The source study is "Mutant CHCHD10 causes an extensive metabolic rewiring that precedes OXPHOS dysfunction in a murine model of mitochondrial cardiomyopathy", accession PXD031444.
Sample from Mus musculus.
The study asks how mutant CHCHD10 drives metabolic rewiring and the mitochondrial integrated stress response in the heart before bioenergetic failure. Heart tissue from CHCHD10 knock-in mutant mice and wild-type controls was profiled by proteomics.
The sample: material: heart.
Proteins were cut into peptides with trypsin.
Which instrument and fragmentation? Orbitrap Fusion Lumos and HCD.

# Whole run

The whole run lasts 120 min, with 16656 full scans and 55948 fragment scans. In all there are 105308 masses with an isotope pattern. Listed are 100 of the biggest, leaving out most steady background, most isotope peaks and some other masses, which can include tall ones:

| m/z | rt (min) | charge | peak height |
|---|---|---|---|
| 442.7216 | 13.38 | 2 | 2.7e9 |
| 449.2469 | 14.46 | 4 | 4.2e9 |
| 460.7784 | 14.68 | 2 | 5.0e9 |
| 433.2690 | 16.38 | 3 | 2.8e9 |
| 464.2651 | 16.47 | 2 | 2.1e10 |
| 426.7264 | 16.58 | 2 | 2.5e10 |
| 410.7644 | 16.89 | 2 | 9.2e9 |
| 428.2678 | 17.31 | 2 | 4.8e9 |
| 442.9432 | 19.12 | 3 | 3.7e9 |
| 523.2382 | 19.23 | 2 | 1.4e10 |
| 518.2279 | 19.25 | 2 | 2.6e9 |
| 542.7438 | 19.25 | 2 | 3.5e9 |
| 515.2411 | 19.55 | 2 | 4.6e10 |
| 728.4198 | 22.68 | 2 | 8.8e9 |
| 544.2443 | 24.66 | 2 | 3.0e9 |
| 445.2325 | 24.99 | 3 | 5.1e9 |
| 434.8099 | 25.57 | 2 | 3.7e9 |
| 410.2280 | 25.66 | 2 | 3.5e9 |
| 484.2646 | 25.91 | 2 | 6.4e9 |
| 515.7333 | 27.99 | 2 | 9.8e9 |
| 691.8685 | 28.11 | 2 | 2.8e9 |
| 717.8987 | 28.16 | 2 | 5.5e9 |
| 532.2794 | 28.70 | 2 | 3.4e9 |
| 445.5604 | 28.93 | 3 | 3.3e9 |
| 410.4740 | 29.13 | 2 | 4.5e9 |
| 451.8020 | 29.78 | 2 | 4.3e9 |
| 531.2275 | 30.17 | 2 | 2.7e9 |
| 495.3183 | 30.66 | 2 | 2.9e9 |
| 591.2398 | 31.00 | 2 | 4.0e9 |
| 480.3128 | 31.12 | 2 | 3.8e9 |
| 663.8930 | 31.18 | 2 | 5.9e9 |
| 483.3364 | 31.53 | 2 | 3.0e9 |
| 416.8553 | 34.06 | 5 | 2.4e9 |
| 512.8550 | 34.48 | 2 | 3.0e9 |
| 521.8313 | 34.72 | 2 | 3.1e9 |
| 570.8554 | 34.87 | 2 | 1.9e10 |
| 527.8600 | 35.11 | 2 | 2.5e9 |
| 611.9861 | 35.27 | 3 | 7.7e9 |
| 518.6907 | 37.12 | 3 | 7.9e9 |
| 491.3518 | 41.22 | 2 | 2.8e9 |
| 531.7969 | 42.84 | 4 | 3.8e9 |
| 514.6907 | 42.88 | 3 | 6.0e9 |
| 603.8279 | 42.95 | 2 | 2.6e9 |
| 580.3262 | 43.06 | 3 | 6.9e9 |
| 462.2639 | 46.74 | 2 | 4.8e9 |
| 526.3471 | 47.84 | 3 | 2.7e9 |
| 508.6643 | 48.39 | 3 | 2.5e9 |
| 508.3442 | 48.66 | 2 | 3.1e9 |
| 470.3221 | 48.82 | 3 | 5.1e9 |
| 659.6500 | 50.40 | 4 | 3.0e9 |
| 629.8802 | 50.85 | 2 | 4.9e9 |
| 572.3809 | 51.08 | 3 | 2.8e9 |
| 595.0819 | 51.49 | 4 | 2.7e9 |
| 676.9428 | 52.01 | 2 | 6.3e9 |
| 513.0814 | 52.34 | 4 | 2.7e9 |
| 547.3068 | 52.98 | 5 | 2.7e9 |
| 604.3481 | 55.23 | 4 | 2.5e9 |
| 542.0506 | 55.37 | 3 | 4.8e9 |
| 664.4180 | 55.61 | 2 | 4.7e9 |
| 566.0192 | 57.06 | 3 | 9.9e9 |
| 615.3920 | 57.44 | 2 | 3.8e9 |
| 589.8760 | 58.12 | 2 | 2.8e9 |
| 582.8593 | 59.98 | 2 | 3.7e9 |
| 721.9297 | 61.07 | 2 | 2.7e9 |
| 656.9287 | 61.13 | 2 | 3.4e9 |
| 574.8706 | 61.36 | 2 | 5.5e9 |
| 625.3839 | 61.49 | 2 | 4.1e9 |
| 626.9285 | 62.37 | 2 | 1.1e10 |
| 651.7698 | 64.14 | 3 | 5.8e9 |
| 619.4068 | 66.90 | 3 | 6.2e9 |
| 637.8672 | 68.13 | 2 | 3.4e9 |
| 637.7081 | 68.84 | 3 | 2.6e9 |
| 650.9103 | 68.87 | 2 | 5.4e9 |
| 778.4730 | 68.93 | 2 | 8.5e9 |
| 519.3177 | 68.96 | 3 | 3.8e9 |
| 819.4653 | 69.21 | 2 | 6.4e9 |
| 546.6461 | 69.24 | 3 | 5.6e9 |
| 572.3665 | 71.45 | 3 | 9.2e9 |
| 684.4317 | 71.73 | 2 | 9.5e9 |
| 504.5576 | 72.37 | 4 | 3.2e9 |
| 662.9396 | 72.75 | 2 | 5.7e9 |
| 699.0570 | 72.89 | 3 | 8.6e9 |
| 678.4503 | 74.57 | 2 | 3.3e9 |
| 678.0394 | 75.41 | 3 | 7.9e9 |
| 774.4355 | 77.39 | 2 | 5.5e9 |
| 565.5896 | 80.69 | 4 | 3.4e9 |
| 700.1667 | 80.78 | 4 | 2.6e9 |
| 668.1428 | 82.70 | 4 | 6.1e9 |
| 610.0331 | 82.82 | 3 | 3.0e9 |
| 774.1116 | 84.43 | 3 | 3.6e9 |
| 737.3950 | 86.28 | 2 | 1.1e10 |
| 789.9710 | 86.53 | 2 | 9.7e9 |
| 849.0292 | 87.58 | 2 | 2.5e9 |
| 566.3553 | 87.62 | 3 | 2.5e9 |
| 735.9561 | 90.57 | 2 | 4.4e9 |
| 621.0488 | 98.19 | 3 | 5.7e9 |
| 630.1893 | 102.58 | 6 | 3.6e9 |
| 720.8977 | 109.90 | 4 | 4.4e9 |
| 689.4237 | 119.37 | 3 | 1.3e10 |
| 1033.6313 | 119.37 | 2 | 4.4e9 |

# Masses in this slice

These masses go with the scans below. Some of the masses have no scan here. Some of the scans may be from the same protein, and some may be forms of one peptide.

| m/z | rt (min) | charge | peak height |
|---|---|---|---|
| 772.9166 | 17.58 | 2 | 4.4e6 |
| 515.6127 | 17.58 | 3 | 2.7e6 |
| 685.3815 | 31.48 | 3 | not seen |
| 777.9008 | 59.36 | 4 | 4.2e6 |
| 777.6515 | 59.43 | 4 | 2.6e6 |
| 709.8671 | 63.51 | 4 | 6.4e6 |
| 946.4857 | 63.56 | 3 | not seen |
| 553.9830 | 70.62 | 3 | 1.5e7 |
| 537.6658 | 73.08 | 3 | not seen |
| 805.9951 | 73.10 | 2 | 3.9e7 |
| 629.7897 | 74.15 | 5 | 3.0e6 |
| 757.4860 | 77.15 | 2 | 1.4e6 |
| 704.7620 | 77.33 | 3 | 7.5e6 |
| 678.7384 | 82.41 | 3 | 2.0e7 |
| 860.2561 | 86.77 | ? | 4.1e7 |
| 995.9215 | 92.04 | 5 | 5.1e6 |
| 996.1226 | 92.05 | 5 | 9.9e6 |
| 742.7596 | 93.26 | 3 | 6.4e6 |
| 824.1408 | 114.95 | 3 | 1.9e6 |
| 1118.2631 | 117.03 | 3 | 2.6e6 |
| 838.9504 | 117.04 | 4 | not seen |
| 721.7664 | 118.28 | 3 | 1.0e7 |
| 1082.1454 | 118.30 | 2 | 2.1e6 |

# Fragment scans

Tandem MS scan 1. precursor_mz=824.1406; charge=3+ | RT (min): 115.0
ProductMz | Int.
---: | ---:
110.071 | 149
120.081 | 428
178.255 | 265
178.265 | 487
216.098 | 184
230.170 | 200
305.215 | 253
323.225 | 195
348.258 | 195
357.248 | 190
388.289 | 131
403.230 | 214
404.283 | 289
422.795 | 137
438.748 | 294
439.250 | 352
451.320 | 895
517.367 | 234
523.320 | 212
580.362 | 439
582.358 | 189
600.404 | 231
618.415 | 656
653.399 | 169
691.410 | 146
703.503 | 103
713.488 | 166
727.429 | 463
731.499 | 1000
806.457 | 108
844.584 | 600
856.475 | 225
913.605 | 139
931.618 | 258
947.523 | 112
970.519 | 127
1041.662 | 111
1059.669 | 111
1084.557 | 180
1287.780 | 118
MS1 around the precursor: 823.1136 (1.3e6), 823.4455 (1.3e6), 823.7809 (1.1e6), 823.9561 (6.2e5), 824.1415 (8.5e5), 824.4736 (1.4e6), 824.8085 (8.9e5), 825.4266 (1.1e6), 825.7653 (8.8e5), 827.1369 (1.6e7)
Matches:
1. [TMTpro]-VLTLLSQIDVNNEFEK[TMTpro] (99%)
Protein: MKIAA0225 protein (Nup205, Q6ZQG1)
Fragment ions: 731.499 [b4], 451.320 [y1], 618.415 [b3], 844.584 [b5], 727.429 [y3], 580.362 [y2], 120.081 [immonium F], 404.283 [b1], 931.618 [b6], 305.215 [tag ion], 517.367 [b2], 600.404 [b3-H2O], 856.475 [y4], 216.098 [int(SQ)], 1084.557 [y6], 713.488 [b4-H2O], 913.605 [b6-H2O], 970.519 [y5], 1287.780 [b9], 1059.669 [b7], 1041.662 [b7-H2O], 703.503 [a4]

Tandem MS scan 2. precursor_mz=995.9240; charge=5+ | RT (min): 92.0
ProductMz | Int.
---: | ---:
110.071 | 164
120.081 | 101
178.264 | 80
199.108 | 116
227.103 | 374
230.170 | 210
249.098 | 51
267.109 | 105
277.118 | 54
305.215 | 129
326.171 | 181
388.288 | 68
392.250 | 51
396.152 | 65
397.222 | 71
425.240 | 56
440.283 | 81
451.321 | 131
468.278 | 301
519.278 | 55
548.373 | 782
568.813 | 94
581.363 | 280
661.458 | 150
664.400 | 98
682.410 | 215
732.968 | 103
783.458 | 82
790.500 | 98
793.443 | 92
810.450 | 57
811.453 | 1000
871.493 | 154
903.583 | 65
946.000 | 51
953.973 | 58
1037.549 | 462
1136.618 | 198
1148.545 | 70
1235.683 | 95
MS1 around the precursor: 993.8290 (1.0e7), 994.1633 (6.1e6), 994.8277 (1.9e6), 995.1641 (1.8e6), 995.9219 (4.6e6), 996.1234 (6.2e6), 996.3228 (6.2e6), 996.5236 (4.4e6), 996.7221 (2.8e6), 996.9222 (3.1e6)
Matches:
1. [TMTpro]-YITEPEVVFEEHEVNEDIRPMTAFESDK[TMTpro]EIELPK[TMTpro] (90%)
Protein: G-rich sequence factor 1 (Grsf1, Q8C5Q4)
Fragment ions: 811.453 [b4], 548.373 [y2], 1037.549 [b6], 227.103 [int(EP)], 468.278 [b1], 581.363 [b2], 682.410 [b3], 1136.618 [b7], 326.171 [int(PEV)], 110.071 [immonium H], 871.493 [y17 3+], 661.458 [y3], 451.321 [y1], 305.215 [tag ion], 199.108 [int(EP-CO)], 267.109 [int(EH)], 732.968 [y7 2+], 120.081 [immonium F], 790.500 [y4], 664.400 [b3-H2O], 1235.683 [b8], 793.443 [b4-H2O], 783.458 [a4], 440.283 [a1], 903.583 [y5], 396.152 [int(EEH)], 953.973 [b13 2+], 425.240 [int(PEVV)], 277.118 [int(FE)], 249.098 [int(EH-H2O)]

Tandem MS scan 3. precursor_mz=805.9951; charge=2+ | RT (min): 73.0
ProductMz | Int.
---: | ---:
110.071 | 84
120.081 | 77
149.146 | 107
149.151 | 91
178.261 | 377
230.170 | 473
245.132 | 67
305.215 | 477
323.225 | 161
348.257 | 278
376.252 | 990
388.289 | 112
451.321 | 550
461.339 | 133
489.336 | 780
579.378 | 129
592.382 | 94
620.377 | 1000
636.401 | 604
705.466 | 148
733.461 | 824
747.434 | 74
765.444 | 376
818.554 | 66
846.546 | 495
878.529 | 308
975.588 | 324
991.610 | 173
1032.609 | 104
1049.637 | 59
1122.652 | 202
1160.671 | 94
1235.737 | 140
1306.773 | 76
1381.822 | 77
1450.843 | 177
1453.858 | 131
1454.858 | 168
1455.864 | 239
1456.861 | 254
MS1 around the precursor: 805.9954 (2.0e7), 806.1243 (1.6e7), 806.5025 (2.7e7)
Matches:
1. [TMTpro]-AIMLLEGQK[TMTpro] (99%)
Protein: Epimerase family protein SDR39U1 (Sdr39u1, Q5M8N4)
Fragment ions: 620.377 [b3], 376.252 [b1], 733.461 [b4], 489.336 [b2], 636.401 [y3], 451.321 [y1], 846.546 [b5], 305.215 [tag ion], 765.444 [y4], 975.588 [b6], 878.529 [y5], 348.257 [a1], 1122.652 [y7], 991.610 [y6], 705.466 [a4], 1235.737 [y8], 461.339 [a2], 579.378 [y2], 1032.609 [b7], 592.382 [a3], 1160.671 [b8], 747.434 [y4-H2O], 245.132 [int(IM)], 818.554 [a5]

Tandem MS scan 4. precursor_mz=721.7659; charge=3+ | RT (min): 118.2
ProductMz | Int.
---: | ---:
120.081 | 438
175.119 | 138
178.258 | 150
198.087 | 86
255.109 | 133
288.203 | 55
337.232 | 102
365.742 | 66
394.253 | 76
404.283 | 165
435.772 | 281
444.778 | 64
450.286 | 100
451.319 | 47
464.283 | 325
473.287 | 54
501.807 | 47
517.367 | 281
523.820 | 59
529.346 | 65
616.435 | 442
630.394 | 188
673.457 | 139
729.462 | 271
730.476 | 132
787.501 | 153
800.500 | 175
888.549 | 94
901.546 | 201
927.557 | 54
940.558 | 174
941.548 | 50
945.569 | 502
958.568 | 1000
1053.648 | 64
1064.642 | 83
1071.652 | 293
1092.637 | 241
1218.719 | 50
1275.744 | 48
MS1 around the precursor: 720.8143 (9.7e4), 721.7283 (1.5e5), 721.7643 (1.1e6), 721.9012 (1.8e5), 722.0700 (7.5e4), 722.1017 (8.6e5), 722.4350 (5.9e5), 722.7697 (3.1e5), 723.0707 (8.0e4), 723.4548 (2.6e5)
Matches:
1. [TMTpro]-VLVGGGTGFIGTAVTQLLR (99%)
Protein: Epimerase family protein SDR39U1 (Sdr39u1, Q5M8N4)
Fragment ions: 958.568 [y9], 945.569 [b8], 616.435 [b3], 120.081 [immonium F], 1071.652 [y10], 517.367 [b2], 729.462 [y6], 1092.637 [b9], 901.546 [y8], 630.394 [y5], 800.500 [y7], 940.558 [y9-H2O], 404.283 [b1], 787.501 [b6], 673.457 [b4], 175.119 [y1], 730.476 [b5], 888.549 [b7], 1064.642 [a9], 529.346 [y4], 1053.648 [y10-H2O], 288.203 [y2], 927.557 [b8-H2O], 941.548 [y9-NH3], 1218.719 [y11], 1275.744 [y12]

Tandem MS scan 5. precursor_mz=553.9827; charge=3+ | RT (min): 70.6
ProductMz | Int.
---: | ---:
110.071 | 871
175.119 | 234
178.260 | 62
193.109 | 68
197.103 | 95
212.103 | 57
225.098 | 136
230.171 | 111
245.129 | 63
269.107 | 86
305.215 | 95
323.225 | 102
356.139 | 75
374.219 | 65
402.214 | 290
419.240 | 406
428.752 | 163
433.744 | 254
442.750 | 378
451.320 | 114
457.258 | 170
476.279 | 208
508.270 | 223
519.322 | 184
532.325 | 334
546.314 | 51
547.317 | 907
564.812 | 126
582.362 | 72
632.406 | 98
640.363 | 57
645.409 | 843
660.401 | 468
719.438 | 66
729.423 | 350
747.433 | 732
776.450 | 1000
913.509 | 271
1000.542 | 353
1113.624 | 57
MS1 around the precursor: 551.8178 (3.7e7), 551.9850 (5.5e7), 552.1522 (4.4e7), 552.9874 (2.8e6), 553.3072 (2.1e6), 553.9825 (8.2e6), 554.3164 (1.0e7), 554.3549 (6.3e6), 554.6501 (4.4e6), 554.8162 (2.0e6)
Matches:
1. [TMTpro]-GGGAISHMLLPFR (99%)
Protein: Epimerase family protein SDR39U1 (Sdr39u1, Q5M8N4)
Fragment ions: 776.450 [y6], 547.317 [b4], 110.071 [immonium H], 645.409 [y5], 747.433 [b6], 660.401 [b5], 419.240 [y3], 442.750 [b7 2+], 1000.542 [y8], 729.423 [b6-H2O], 532.325 [y4], 402.214 [y3-NH3], 913.509 [y7], 433.744 [b7-H2O 2+], 175.119 [y1], 508.270 [b8 2+], 476.279 [b3], 519.322 [a4], 457.258 [y7 2+], 225.098 [int(SH)], 564.812 [b9 2+], 632.406 [a5], 305.215 [tag ion], 197.103 [int(SH-CO)], 269.107 [int(HM)], 356.139 [int(SHM)], 719.438 [a6], 245.129 [int(PF)], 1113.624 [y9]

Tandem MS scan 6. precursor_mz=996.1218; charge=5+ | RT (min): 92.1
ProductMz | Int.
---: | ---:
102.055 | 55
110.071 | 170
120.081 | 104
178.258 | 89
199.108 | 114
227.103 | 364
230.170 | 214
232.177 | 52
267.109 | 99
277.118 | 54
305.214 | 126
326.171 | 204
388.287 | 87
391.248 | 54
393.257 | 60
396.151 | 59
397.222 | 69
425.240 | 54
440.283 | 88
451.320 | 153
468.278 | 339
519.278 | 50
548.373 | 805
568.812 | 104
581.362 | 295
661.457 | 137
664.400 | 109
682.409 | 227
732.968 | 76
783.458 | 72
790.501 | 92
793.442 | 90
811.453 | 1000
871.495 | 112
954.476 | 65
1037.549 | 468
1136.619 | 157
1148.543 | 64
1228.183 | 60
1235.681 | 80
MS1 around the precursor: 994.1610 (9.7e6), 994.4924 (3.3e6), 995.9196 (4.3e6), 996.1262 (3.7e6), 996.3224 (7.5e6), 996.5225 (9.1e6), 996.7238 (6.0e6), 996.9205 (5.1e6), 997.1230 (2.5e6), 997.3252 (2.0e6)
Matches:
1. [TMTpro]-YITEPEVVFEEHEVNEDIRPMTAFESDK[TMTpro]EIELPK[TMTpro] isolated at M+1 (75%)
2. [TMTpro]-YITEPEVVFEEHEVN[Deamidated]EDIRPMTAFESDK[TMTpro]EIELPK[TMTpro] (15%)
The extra dalton could be deamidation or an isotope peak.
Protein: G-rich sequence factor 1 (Grsf1, Q8C5Q4)
Fragment ions under the best match: 811.453 [b4], 548.373 [y2], 1037.549 [b6], 227.103 [int(EP)], 468.278 [b1], 581.362 [b2], 682.409 [b3], 326.171 [int(PEV)], 110.071 [immonium H], 1136.619 [b7], 451.320 [y1], 661.457 [y3], 305.214 [tag ion], 199.108 [int(EP-CO)], 871.495 [y17 3+], 664.400 [b3-H2O], 120.081 [immonium F], 267.109 [int(EH)], 790.501 [y4], 793.442 [b4-H2O], 440.283 [a1], 1235.681 [b8], 732.968 [y7 2+], 783.458 [a4], 954.476 [b21 3+], 396.151 [int(EEH)], 102.055 [immonium E], 277.118 [int(FE)], 425.240 [int(PEVV)]

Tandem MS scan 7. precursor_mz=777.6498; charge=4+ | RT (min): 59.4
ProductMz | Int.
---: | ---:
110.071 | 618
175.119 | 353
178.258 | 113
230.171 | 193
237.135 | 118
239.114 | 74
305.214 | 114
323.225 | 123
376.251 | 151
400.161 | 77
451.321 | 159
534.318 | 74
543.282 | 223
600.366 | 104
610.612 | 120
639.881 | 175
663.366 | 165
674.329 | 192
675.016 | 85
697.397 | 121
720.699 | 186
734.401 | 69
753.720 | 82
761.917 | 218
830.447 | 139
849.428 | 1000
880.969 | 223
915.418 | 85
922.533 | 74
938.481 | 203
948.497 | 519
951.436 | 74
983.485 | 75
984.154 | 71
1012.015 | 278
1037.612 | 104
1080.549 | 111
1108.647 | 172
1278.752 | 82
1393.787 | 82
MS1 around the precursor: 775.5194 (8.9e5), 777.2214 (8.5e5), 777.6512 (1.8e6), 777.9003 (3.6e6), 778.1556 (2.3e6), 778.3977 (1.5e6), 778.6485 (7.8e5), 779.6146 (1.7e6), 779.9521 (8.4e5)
Matches:
1. [TMTpro]-ATGEADVHFDTHEDAVAAMLK[TMTpro]DR (99%)
Protein: G-rich sequence factor 1 (Grsf1, Q8C5Q4)
Fragment ions: 849.428 [b6], 110.071 [immonium H], 948.497 [b7], 175.119 [y1], 1012.015 [y15 2+], 543.282 [b8 2+], 880.969 [y13 2+], 761.917 [y11 2+], 938.481 [y14 2+], 674.329 [b10 2+], 720.699 [y16 3+], 639.881 [y9 2+], 1108.647 [y7], 663.366 [b4], 376.251 [b1], 830.447 [y12 2+], 697.397 [y10 2+], 610.612 [b14 3+], 237.135 [int(VH)], 305.214 [tag ion], 1080.549 [y16 2+], 1037.612 [y6], 675.016 [y15 3+], 915.418 [b14 2+], 1278.752 [y9], 753.720 [y17 3+], 1393.787 [y10], 400.161 [int(HFD)], 239.114 [int(TH)], 534.318 [b3], 734.401 [b5]

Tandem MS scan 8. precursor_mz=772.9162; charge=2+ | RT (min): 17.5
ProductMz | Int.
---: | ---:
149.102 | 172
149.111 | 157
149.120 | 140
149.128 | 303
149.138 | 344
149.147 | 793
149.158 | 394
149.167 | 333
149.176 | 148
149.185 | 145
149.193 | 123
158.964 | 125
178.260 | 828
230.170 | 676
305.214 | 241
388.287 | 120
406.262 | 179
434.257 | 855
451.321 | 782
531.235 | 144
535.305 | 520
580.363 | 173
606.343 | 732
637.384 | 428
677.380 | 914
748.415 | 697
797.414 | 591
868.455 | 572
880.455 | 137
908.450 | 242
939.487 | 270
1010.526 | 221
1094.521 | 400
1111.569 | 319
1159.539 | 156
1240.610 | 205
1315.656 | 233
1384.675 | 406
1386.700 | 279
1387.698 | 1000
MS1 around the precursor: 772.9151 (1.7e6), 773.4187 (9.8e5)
Matches:
1. [TMTpro]-ETAAAC[Carbamidomethyl]GEK[TMTpro] (99%)
Protein: Translin (Tsn, Q62348)
Fragment ions: 677.380 [b4], 434.257 [b1], 451.321 [y1], 606.343 [b3], 748.415 [b5], 797.414 [y4], 868.455 [y5], 535.305 [b2], 637.384 [y3], 1094.521 [b8], 1111.569 [y8], 939.487 [y6], 908.450 [b6], 305.214 [tag ion], 1010.526 [y7], 406.262 [a1], 580.363 [y2], 880.455 [a6]

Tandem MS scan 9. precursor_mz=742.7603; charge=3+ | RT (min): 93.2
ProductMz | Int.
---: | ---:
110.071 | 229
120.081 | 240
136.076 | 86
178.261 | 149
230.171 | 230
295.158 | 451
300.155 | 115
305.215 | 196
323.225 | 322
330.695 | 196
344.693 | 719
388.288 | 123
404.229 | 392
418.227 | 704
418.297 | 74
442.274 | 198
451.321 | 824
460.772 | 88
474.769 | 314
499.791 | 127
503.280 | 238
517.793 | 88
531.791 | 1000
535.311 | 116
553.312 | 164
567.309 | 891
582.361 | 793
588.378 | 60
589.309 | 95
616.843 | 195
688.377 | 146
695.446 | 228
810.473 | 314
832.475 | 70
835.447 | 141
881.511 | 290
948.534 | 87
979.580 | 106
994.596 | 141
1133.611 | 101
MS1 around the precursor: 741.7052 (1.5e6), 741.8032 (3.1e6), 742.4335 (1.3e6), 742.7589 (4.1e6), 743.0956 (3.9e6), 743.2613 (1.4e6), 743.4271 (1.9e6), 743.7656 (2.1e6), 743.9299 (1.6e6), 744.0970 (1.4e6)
Matches:
1. [TMTpro]-HM[Oxidation]VFLGGAVLADIMK[TMTpro] (99%)
Protein: Actin-related protein 2 (Actr2, P61161)
Fragment ions: 531.791 [b7 2+], 567.309 [b8 2+], 451.321 [y1], 582.361 [y2], 344.693 [b3 2+], 418.227 [b4 2+], 295.158 [b2 2+], 474.769 [b5 2+], 810.473 [y4], 881.511 [y5], 120.081 [immonium F], 503.280 [b6 2+], 110.071 [immonium H], 695.446 [y3], 442.274 [b1], 305.215 [tag ion], 616.843 [b9 2+], 688.377 [b3], 835.447 [b4], 994.596 [y6], 300.155 [int(LAD)], 1133.611 [b8], 589.309 [b2], 948.534 [b5]

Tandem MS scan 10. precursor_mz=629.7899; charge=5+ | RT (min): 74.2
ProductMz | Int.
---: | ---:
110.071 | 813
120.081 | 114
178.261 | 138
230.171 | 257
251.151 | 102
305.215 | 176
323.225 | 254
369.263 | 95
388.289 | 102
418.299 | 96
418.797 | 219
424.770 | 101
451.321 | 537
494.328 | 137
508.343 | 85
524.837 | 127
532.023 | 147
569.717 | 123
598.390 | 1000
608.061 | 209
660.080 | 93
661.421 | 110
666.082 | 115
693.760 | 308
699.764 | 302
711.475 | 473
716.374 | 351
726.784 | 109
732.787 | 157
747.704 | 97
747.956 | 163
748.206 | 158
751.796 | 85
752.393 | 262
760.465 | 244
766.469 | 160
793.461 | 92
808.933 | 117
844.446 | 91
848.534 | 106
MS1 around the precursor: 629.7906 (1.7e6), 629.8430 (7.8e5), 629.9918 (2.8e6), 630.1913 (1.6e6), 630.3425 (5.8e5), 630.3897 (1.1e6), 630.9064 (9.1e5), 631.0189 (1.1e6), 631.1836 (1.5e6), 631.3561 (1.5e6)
Matches:
1. [TMTpro]-K[TMTpro]VPDK[TMTpro]LLDSSTVTHLFK[TMTpro] (99%)
Protein: Proteasome subunit alpha type-6 (Psma6, Q9QUM9)
Fragment ions: 598.390 [y2], 110.071 [immonium H], 451.321 [y1], 711.475 [y3], 699.764 [b11 3+], 418.797 [b2 2+], 608.061 [b8 3+], 305.215 [tag ion], 766.469 [b13 3+], 732.787 [b12 3+], 532.023 [b6 3+], 494.328 [b5 3+], 524.837 [b4 2+], 569.717 [b7 3+], 666.082 [b10 3+], 120.081 [immonium F], 661.421 [int(DK[TMTpro]L)], 848.534 [y4], 251.151 [int(HL)], 424.770 [y4 2+], 369.263 [b1 2+]

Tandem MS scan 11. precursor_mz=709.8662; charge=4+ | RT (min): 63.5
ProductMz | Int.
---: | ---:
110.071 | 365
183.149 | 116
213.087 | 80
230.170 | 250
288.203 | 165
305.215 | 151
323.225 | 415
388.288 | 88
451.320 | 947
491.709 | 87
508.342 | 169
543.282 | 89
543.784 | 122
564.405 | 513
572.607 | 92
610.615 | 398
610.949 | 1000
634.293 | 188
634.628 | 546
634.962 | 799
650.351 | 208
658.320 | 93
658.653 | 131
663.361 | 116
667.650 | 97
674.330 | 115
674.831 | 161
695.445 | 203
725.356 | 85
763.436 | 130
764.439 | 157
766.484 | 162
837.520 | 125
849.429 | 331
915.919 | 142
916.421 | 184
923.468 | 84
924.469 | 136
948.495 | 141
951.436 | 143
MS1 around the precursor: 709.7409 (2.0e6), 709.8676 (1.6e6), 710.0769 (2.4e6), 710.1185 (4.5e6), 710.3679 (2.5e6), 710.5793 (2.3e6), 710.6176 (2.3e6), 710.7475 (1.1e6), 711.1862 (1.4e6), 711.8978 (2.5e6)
Relative to scan 7, this peptide measures about 271.13 Da lighter. Shared peaks include scan 7's b4, b6, b7, b8 2+, b10 2+ and b14 3+. Moved by the same mass: scan 7's y6 to 766.484 (y4 here), y7 to 837.520 (y5 here).
Matches:
1. [TMTpro]-ATGEADVHFDTHEDAVAAMLK[TMTpro] (99%)
Protein: G-rich sequence factor 1 (Grsf1, Q8C5Q4)
Fragment ions: 451.320 [y1], 564.405 [y2], 610.615 [b14 3+], 110.071 [immonium H], 849.429 [b6], 695.445 [y3], 634.293 [b15 3+], 766.484 [y4], 674.831 [b10 2+ 13C], 305.215 [tag ion], 948.495 [b7], 837.520 [y5], 663.361 [b4], 674.330 [b10 2+], 543.282 [b8 2+]

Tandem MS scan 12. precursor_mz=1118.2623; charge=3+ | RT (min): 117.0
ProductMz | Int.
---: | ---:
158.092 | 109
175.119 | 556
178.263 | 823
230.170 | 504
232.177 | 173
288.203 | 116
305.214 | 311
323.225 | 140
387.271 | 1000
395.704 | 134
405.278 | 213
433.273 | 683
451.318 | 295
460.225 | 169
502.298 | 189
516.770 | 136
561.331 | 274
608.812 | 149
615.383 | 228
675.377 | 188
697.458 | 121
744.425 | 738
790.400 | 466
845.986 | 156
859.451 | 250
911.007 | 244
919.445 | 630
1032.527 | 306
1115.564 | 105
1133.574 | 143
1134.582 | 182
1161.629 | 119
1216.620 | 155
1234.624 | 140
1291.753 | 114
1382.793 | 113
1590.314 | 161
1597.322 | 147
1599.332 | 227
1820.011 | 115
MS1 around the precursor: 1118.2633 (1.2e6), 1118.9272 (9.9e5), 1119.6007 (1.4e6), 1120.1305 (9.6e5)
Matches:
1. [TMTpro]-QQNDELTTLADEAQSLK[TMTpro]DEIDVLR (99%)
Protein: Protein Hook homolog 3 (Hook3, Q8BUK6)
Fragment ions: 387.271 [y3], 744.425 [y6], 433.273 [b1], 919.445 [b5], 175.119 [y1], 790.400 [b4], 305.214 [tag ion], 1032.527 [b6], 561.331 [b2], 859.451 [y7], 615.383 [y5], 405.278 [a1], 502.298 [y4], 675.377 [b3], 1134.582 [b7 13C], 845.986 [y12 2+], 1216.620 [b8-H2O], 1133.574 [b7], 1234.624 [b8], 288.203 [y2], 1820.011 [y13], 1291.753 [y8], 158.092 [y1-NH3], 1115.564 [b7-H2O]

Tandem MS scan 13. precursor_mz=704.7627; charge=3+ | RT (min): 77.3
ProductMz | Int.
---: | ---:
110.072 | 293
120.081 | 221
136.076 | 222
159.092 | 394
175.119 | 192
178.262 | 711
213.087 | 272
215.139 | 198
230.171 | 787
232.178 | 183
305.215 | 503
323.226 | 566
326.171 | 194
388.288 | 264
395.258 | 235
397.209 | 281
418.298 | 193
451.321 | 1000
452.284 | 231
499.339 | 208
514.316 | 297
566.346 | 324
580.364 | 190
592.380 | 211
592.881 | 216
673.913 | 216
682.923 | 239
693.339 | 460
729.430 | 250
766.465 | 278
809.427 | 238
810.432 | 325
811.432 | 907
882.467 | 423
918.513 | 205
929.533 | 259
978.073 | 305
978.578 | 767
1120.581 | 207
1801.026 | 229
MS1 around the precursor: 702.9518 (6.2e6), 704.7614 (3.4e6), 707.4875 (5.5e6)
Matches:
1. [TMTpro]-FK[TMTpro]LWYTVDK[TMTpro] (99%)
Protein: NADH-cytochrome b5 reductase 3 (Cyb5r3, Q9DCN2)
Fragment ions: 451.321 [y1], 305.215 [tag ion], 159.092 [immonium W], 566.346 [y2], 766.465 [y4], 929.533 [y5], 452.284 [b1], 136.076 [immonium Y], 120.081 [immonium F], 592.881 [b4 2+ 13C], 673.913 [b5 2+], 592.380 [b4 2+], 499.339 [b3 2+]

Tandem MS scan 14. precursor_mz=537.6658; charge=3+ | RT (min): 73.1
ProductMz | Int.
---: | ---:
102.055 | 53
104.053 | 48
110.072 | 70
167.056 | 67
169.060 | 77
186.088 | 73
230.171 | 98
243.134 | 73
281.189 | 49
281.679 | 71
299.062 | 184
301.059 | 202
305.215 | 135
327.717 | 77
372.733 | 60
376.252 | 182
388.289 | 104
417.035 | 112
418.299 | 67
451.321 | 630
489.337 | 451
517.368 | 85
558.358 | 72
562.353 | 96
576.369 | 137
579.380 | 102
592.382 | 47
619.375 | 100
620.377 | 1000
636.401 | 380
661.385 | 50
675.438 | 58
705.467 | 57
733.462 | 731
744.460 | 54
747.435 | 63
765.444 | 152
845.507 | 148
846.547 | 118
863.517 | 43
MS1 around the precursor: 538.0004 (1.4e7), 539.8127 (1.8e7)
The same neutral mass as scan 3, at another charge and at about the same time. Recurring here: that scan's b2, b3, b4, b5, y1, y2, y3 and y4.
Matches:
1. [TMTpro]-AIMLLEGQK[TMTpro] (99%)
Protein: Epimerase family protein SDR39U1 (Sdr39u1, Q5M8N4)
Fragment ions: 620.377 [b3], 733.462 [b4], 451.321 [y1], 489.337 [b2], 636.401 [y3], 376.252 [b1], 765.444 [y4], 305.215 [tag ion], 846.547 [b5], 579.380 [y2], 619.375 [y3-NH3], 562.353 [y2-NH3], 186.088 [int(GQ)], 243.134 [int(LE)], 281.679 [y2-NH3 2+], 747.435 [y4-H2O], 705.467 [a4], 102.055 [immonium E], 104.053 [immonium M], 592.382 [a3]

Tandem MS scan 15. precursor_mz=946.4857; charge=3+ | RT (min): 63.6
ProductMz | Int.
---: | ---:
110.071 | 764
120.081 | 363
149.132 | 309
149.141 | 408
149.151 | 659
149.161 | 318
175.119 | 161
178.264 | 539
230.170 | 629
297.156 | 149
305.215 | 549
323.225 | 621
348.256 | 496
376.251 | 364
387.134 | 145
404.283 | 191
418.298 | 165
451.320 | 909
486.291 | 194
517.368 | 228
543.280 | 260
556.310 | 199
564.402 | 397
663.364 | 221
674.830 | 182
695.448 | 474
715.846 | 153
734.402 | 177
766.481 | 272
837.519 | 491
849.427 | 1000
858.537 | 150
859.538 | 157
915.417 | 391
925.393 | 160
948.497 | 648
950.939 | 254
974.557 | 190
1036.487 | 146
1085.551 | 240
Matches:
1. [TMTpro]-ATGEADVHFDTHEDAVAAMLK[TMTpro] isolated at M+1 (99%)
Protein: G-rich sequence factor 1 (Grsf1, Q8C5Q4)
Fragment ions: 849.427 [b6], 451.320 [y1], 110.071 [immonium H], 948.497 [b7], 305.215 [tag ion], 348.256 [a1], 837.519 [y5], 695.448 [y3], 564.402 [y2], 915.417 [b14 2+], 376.251 [b1], 120.081 [immonium F], 766.481 [y4], 543.280 [b8 2+], 950.939 [b15 2+], 1085.551 [b8], 663.364 [b4], 734.402 [b5], 715.846 [b11-H2O 2+]

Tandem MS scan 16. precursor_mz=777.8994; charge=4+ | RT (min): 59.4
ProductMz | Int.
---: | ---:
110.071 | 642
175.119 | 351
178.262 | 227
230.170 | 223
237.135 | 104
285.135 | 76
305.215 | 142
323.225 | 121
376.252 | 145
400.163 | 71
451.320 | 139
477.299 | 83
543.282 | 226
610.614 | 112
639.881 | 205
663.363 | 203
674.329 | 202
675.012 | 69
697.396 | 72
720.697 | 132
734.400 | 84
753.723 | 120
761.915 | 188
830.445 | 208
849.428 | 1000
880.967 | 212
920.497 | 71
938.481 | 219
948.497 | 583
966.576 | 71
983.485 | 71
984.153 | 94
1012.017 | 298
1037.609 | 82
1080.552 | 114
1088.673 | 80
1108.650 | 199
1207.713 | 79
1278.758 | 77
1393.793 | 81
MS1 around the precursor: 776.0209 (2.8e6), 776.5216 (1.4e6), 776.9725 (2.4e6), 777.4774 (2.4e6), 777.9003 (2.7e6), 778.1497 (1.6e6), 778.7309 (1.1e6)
Matches:
1. [TMTpro]-ATGEADVHFDTHEDAVAAMLK[TMTpro]DR isolated at M+1 (99%)
Protein: G-rich sequence factor 1 (Grsf1, Q8C5Q4)
Fragment ions: 849.428 [b6], 110.071 [immonium H], 948.497 [b7], 175.119 [y1], 1012.017 [y15 2+], 543.282 [b8 2+], 938.481 [y14 2+], 880.967 [y13 2+], 830.445 [y12 2+], 639.881 [y9 2+], 663.363 [b4], 674.329 [b10 2+], 1108.650 [y7], 761.915 [y11 2+], 376.252 [b1], 305.215 [tag ion], 720.697 [y16 3+], 753.723 [y17 3+], 1080.552 [y16 2+], 610.614 [b14 3+], 237.135 [int(VH)], 734.400 [b5], 477.299 [b2], 1037.609 [y6], 1207.713 [y8], 1278.758 [y9], 285.135 [int(HF)], 697.396 [y10 2+], 966.576 [y5], 920.497 [a7], 400.163 [int(HFD)], 675.012 [y15 3+]

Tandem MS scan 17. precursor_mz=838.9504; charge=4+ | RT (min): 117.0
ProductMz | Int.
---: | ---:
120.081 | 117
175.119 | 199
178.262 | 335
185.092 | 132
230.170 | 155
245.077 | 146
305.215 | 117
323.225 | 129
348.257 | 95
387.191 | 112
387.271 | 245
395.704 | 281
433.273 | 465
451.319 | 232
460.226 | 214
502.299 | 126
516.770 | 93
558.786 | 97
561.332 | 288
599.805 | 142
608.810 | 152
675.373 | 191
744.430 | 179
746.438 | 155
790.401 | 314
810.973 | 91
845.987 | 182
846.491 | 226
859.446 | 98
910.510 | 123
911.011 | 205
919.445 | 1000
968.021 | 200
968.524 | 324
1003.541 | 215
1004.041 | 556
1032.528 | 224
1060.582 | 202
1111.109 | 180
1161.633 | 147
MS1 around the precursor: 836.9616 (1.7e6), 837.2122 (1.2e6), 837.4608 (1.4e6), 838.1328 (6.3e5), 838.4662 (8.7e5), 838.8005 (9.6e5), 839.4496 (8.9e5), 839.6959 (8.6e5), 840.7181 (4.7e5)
Same neutral mass as scan 12, in a different charge state and at about the same time. Recurring here: that scan's b5, b6, y1, y3, y4, y6, y7 and y12 2+.
Matches:
1. [TMTpro]-QQNDELTTLADEAQSLK[TMTpro]DEIDVLR (99%)
Protein: Protein Hook homolog 3 (Hook3, Q8BUK6)
Fragment ions: 919.445 [b5], 433.273 [b1], 968.524 [y14 2+ 13C], 790.401 [b4], 561.332 [b2], 387.271 [y3], 846.491 [y12 2+ 13C], 1032.528 [b6], 1003.541 [y15 2+], 911.011 [y13 2+ 13C], 968.021 [y14 2+], 175.119 [y1], 675.373 [b3], 845.987 [y12 2+], 744.430 [y6], 746.438 [y10 2+], 245.077 [int(DE)], 502.299 [y4], 910.510 [y13 2+], 305.215 [tag ion], 859.446 [y7]

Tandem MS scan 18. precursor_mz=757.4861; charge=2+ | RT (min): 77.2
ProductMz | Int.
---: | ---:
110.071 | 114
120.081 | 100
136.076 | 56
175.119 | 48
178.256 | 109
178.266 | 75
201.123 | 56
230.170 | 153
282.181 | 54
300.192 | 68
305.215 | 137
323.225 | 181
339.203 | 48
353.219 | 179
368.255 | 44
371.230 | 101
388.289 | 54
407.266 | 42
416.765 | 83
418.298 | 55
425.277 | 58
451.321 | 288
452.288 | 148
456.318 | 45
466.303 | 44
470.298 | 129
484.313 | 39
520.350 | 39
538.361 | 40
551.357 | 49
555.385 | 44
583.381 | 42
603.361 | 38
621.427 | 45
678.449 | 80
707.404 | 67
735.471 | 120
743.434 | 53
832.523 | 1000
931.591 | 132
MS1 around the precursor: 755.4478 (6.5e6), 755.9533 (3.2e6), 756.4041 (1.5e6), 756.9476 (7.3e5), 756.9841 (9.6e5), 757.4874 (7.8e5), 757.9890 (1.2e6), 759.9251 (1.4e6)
Matches:
1. LGLSLVVPGGGIK[TMTpro] (99%)
Protein: Gamma-soluble NSF attachment protein (Napg, Q9CWZ7)
Fragment ions: 832.523 [y6], 451.321 [y1], 353.219 [b4-H2O], 305.215 [tag ion], 931.591 [y7], 735.471 [y5], 371.230 [b4], 416.765 [y6 2+], 678.449 [y4], 300.192 [int(SLV)], 201.123 [int(LS)], 282.181 [int(SLV-H2O)], 621.427 [y3], 456.318 [a5], 555.385 [a6], 466.303 [y7 2+], 583.381 [b6], 484.313 [b5]

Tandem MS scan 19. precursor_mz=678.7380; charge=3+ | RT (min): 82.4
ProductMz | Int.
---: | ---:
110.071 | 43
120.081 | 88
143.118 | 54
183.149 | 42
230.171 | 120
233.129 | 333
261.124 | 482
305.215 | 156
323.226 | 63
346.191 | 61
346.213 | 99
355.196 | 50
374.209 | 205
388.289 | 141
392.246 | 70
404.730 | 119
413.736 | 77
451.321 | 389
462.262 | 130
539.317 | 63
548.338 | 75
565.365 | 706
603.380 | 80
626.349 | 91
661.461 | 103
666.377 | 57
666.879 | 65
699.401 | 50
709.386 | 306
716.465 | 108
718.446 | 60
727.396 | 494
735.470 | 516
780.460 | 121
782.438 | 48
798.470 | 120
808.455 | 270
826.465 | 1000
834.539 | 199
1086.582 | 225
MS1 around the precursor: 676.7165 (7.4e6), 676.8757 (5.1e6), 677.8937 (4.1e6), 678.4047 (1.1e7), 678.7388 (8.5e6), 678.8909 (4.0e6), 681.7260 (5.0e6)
Matches: unidentified
Several fragments fit a peptide of similar m/z: [TMTpro]-SFSTVPYIVGINK[TMTpro], charge 3, m/z 678.40; its peaks: 451.321 [y1], 539.317 [b2], 565.365 [y2], 626.349 [b3], 727.396 [b4], 735.470 [y4], 826.465 [b5], 834.539 [y5], 1086.582 [b7]

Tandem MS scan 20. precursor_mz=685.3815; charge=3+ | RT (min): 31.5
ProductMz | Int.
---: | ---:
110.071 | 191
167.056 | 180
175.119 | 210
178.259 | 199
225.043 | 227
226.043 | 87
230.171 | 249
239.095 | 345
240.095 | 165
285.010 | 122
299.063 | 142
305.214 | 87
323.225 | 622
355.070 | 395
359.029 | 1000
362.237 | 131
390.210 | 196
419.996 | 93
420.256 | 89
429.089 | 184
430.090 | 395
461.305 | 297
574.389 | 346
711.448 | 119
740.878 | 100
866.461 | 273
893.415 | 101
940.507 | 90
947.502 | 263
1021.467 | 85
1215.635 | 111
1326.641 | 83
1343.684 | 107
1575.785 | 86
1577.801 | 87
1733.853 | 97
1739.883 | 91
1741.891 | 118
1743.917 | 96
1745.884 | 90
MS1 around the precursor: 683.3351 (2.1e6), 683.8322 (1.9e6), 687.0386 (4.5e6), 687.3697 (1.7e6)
Matches: no peptide assigned

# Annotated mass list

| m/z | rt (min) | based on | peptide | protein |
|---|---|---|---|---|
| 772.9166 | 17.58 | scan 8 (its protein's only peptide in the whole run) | [TMTpro]-ETAAAC[Carbamidomethyl]GEK[TMTpro] | Tsn (rests on one peptide) |
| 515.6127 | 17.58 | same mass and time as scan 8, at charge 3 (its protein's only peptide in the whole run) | [TMTpro]-ETAAAC[Carbamidomethyl]GEK[TMTpro] | Tsn (rests on one peptide) |
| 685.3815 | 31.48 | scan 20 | unlabelled | - |
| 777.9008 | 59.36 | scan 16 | [TMTpro]-ATGEADVHFDTHEDAVAAMLK[TMTpro]DR isolated at M+1 | Grsf1 |
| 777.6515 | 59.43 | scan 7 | [TMTpro]-ATGEADVHFDTHEDAVAAMLK[TMTpro]DR | Grsf1 |
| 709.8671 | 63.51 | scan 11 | [TMTpro]-ATGEADVHFDTHEDAVAAMLK[TMTpro] | Grsf1 |
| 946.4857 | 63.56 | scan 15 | [TMTpro]-ATGEADVHFDTHEDAVAAMLK[TMTpro] isolated at M+1 | Grsf1 |
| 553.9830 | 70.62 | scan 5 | [TMTpro]-GGGAISHMLLPFR | Sdr39u1 |
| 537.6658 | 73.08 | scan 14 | [TMTpro]-AIMLLEGQK[TMTpro] | Sdr39u1 |
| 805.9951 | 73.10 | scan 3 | [TMTpro]-AIMLLEGQK[TMTpro] | Sdr39u1 |
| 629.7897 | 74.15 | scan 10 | [TMTpro]-K[TMTpro]VPDK[TMTpro]LLDSSTVTHLFK[TMTpro] | Psma6 |
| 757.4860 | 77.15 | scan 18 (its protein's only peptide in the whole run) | LGLSLVVPGGGIK[TMTpro] | Napg (rests on one peptide) |
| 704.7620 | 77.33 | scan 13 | [TMTpro]-FK[TMTpro]LWYTVDK[TMTpro] | Cyb5r3 |
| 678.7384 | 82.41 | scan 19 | unlabelled | - |
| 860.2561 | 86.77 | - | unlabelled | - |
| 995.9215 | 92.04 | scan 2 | [TMTpro]-YITEPEVVFEEHEVNEDIRPMTAFESDK[TMTpro]EIELPK[TMTpro] | Grsf1 |
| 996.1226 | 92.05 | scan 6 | [TMTpro]-YITEPEVVFEEHEVNEDIRPMTAFESDK[TMTpro]EIELPK[TMTpro] isolated at M+1 (uncertain) | Grsf1 |
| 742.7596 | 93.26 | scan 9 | [TMTpro]-HM[Oxidation]VFLGGAVLADIMK[TMTpro] | Actr2 |
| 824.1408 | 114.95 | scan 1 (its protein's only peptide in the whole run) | [TMTpro]-VLTLLSQIDVNNEFEK[TMTpro] | Nup205 (rests on one peptide) |
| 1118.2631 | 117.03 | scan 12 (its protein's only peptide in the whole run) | [TMTpro]-QQNDELTTLADEAQSLK[TMTpro]DEIDVLR | Hook3 (rests on one peptide) |
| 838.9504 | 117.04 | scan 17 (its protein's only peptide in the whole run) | [TMTpro]-QQNDELTTLADEAQSLK[TMTpro]DEIDVLR | Hook3 (rests on one peptide) |
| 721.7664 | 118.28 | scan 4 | [TMTpro]-VLVGGGTGFIGTAVTQLLR | Sdr39u1 |
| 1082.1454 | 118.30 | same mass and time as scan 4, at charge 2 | [TMTpro]-VLVGGGTGFIGTAVTQLLR | Sdr39u1 |

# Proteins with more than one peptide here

- Scans 2, 6, 7, 11, 15 and 16: 3 peptides of G-rich sequence factor 1 (Grsf1, Q8C5Q4). These scans cover residues 348-381 and 438-460 of its 479 residues.
- Scans 3, 4, 5 and 14: 3 peptides of Epimerase family protein SDR39U1 (Sdr39u1, Q5M8N4). These scans cover residues 3-21, 164-176 and 258-266 of its 293 residues.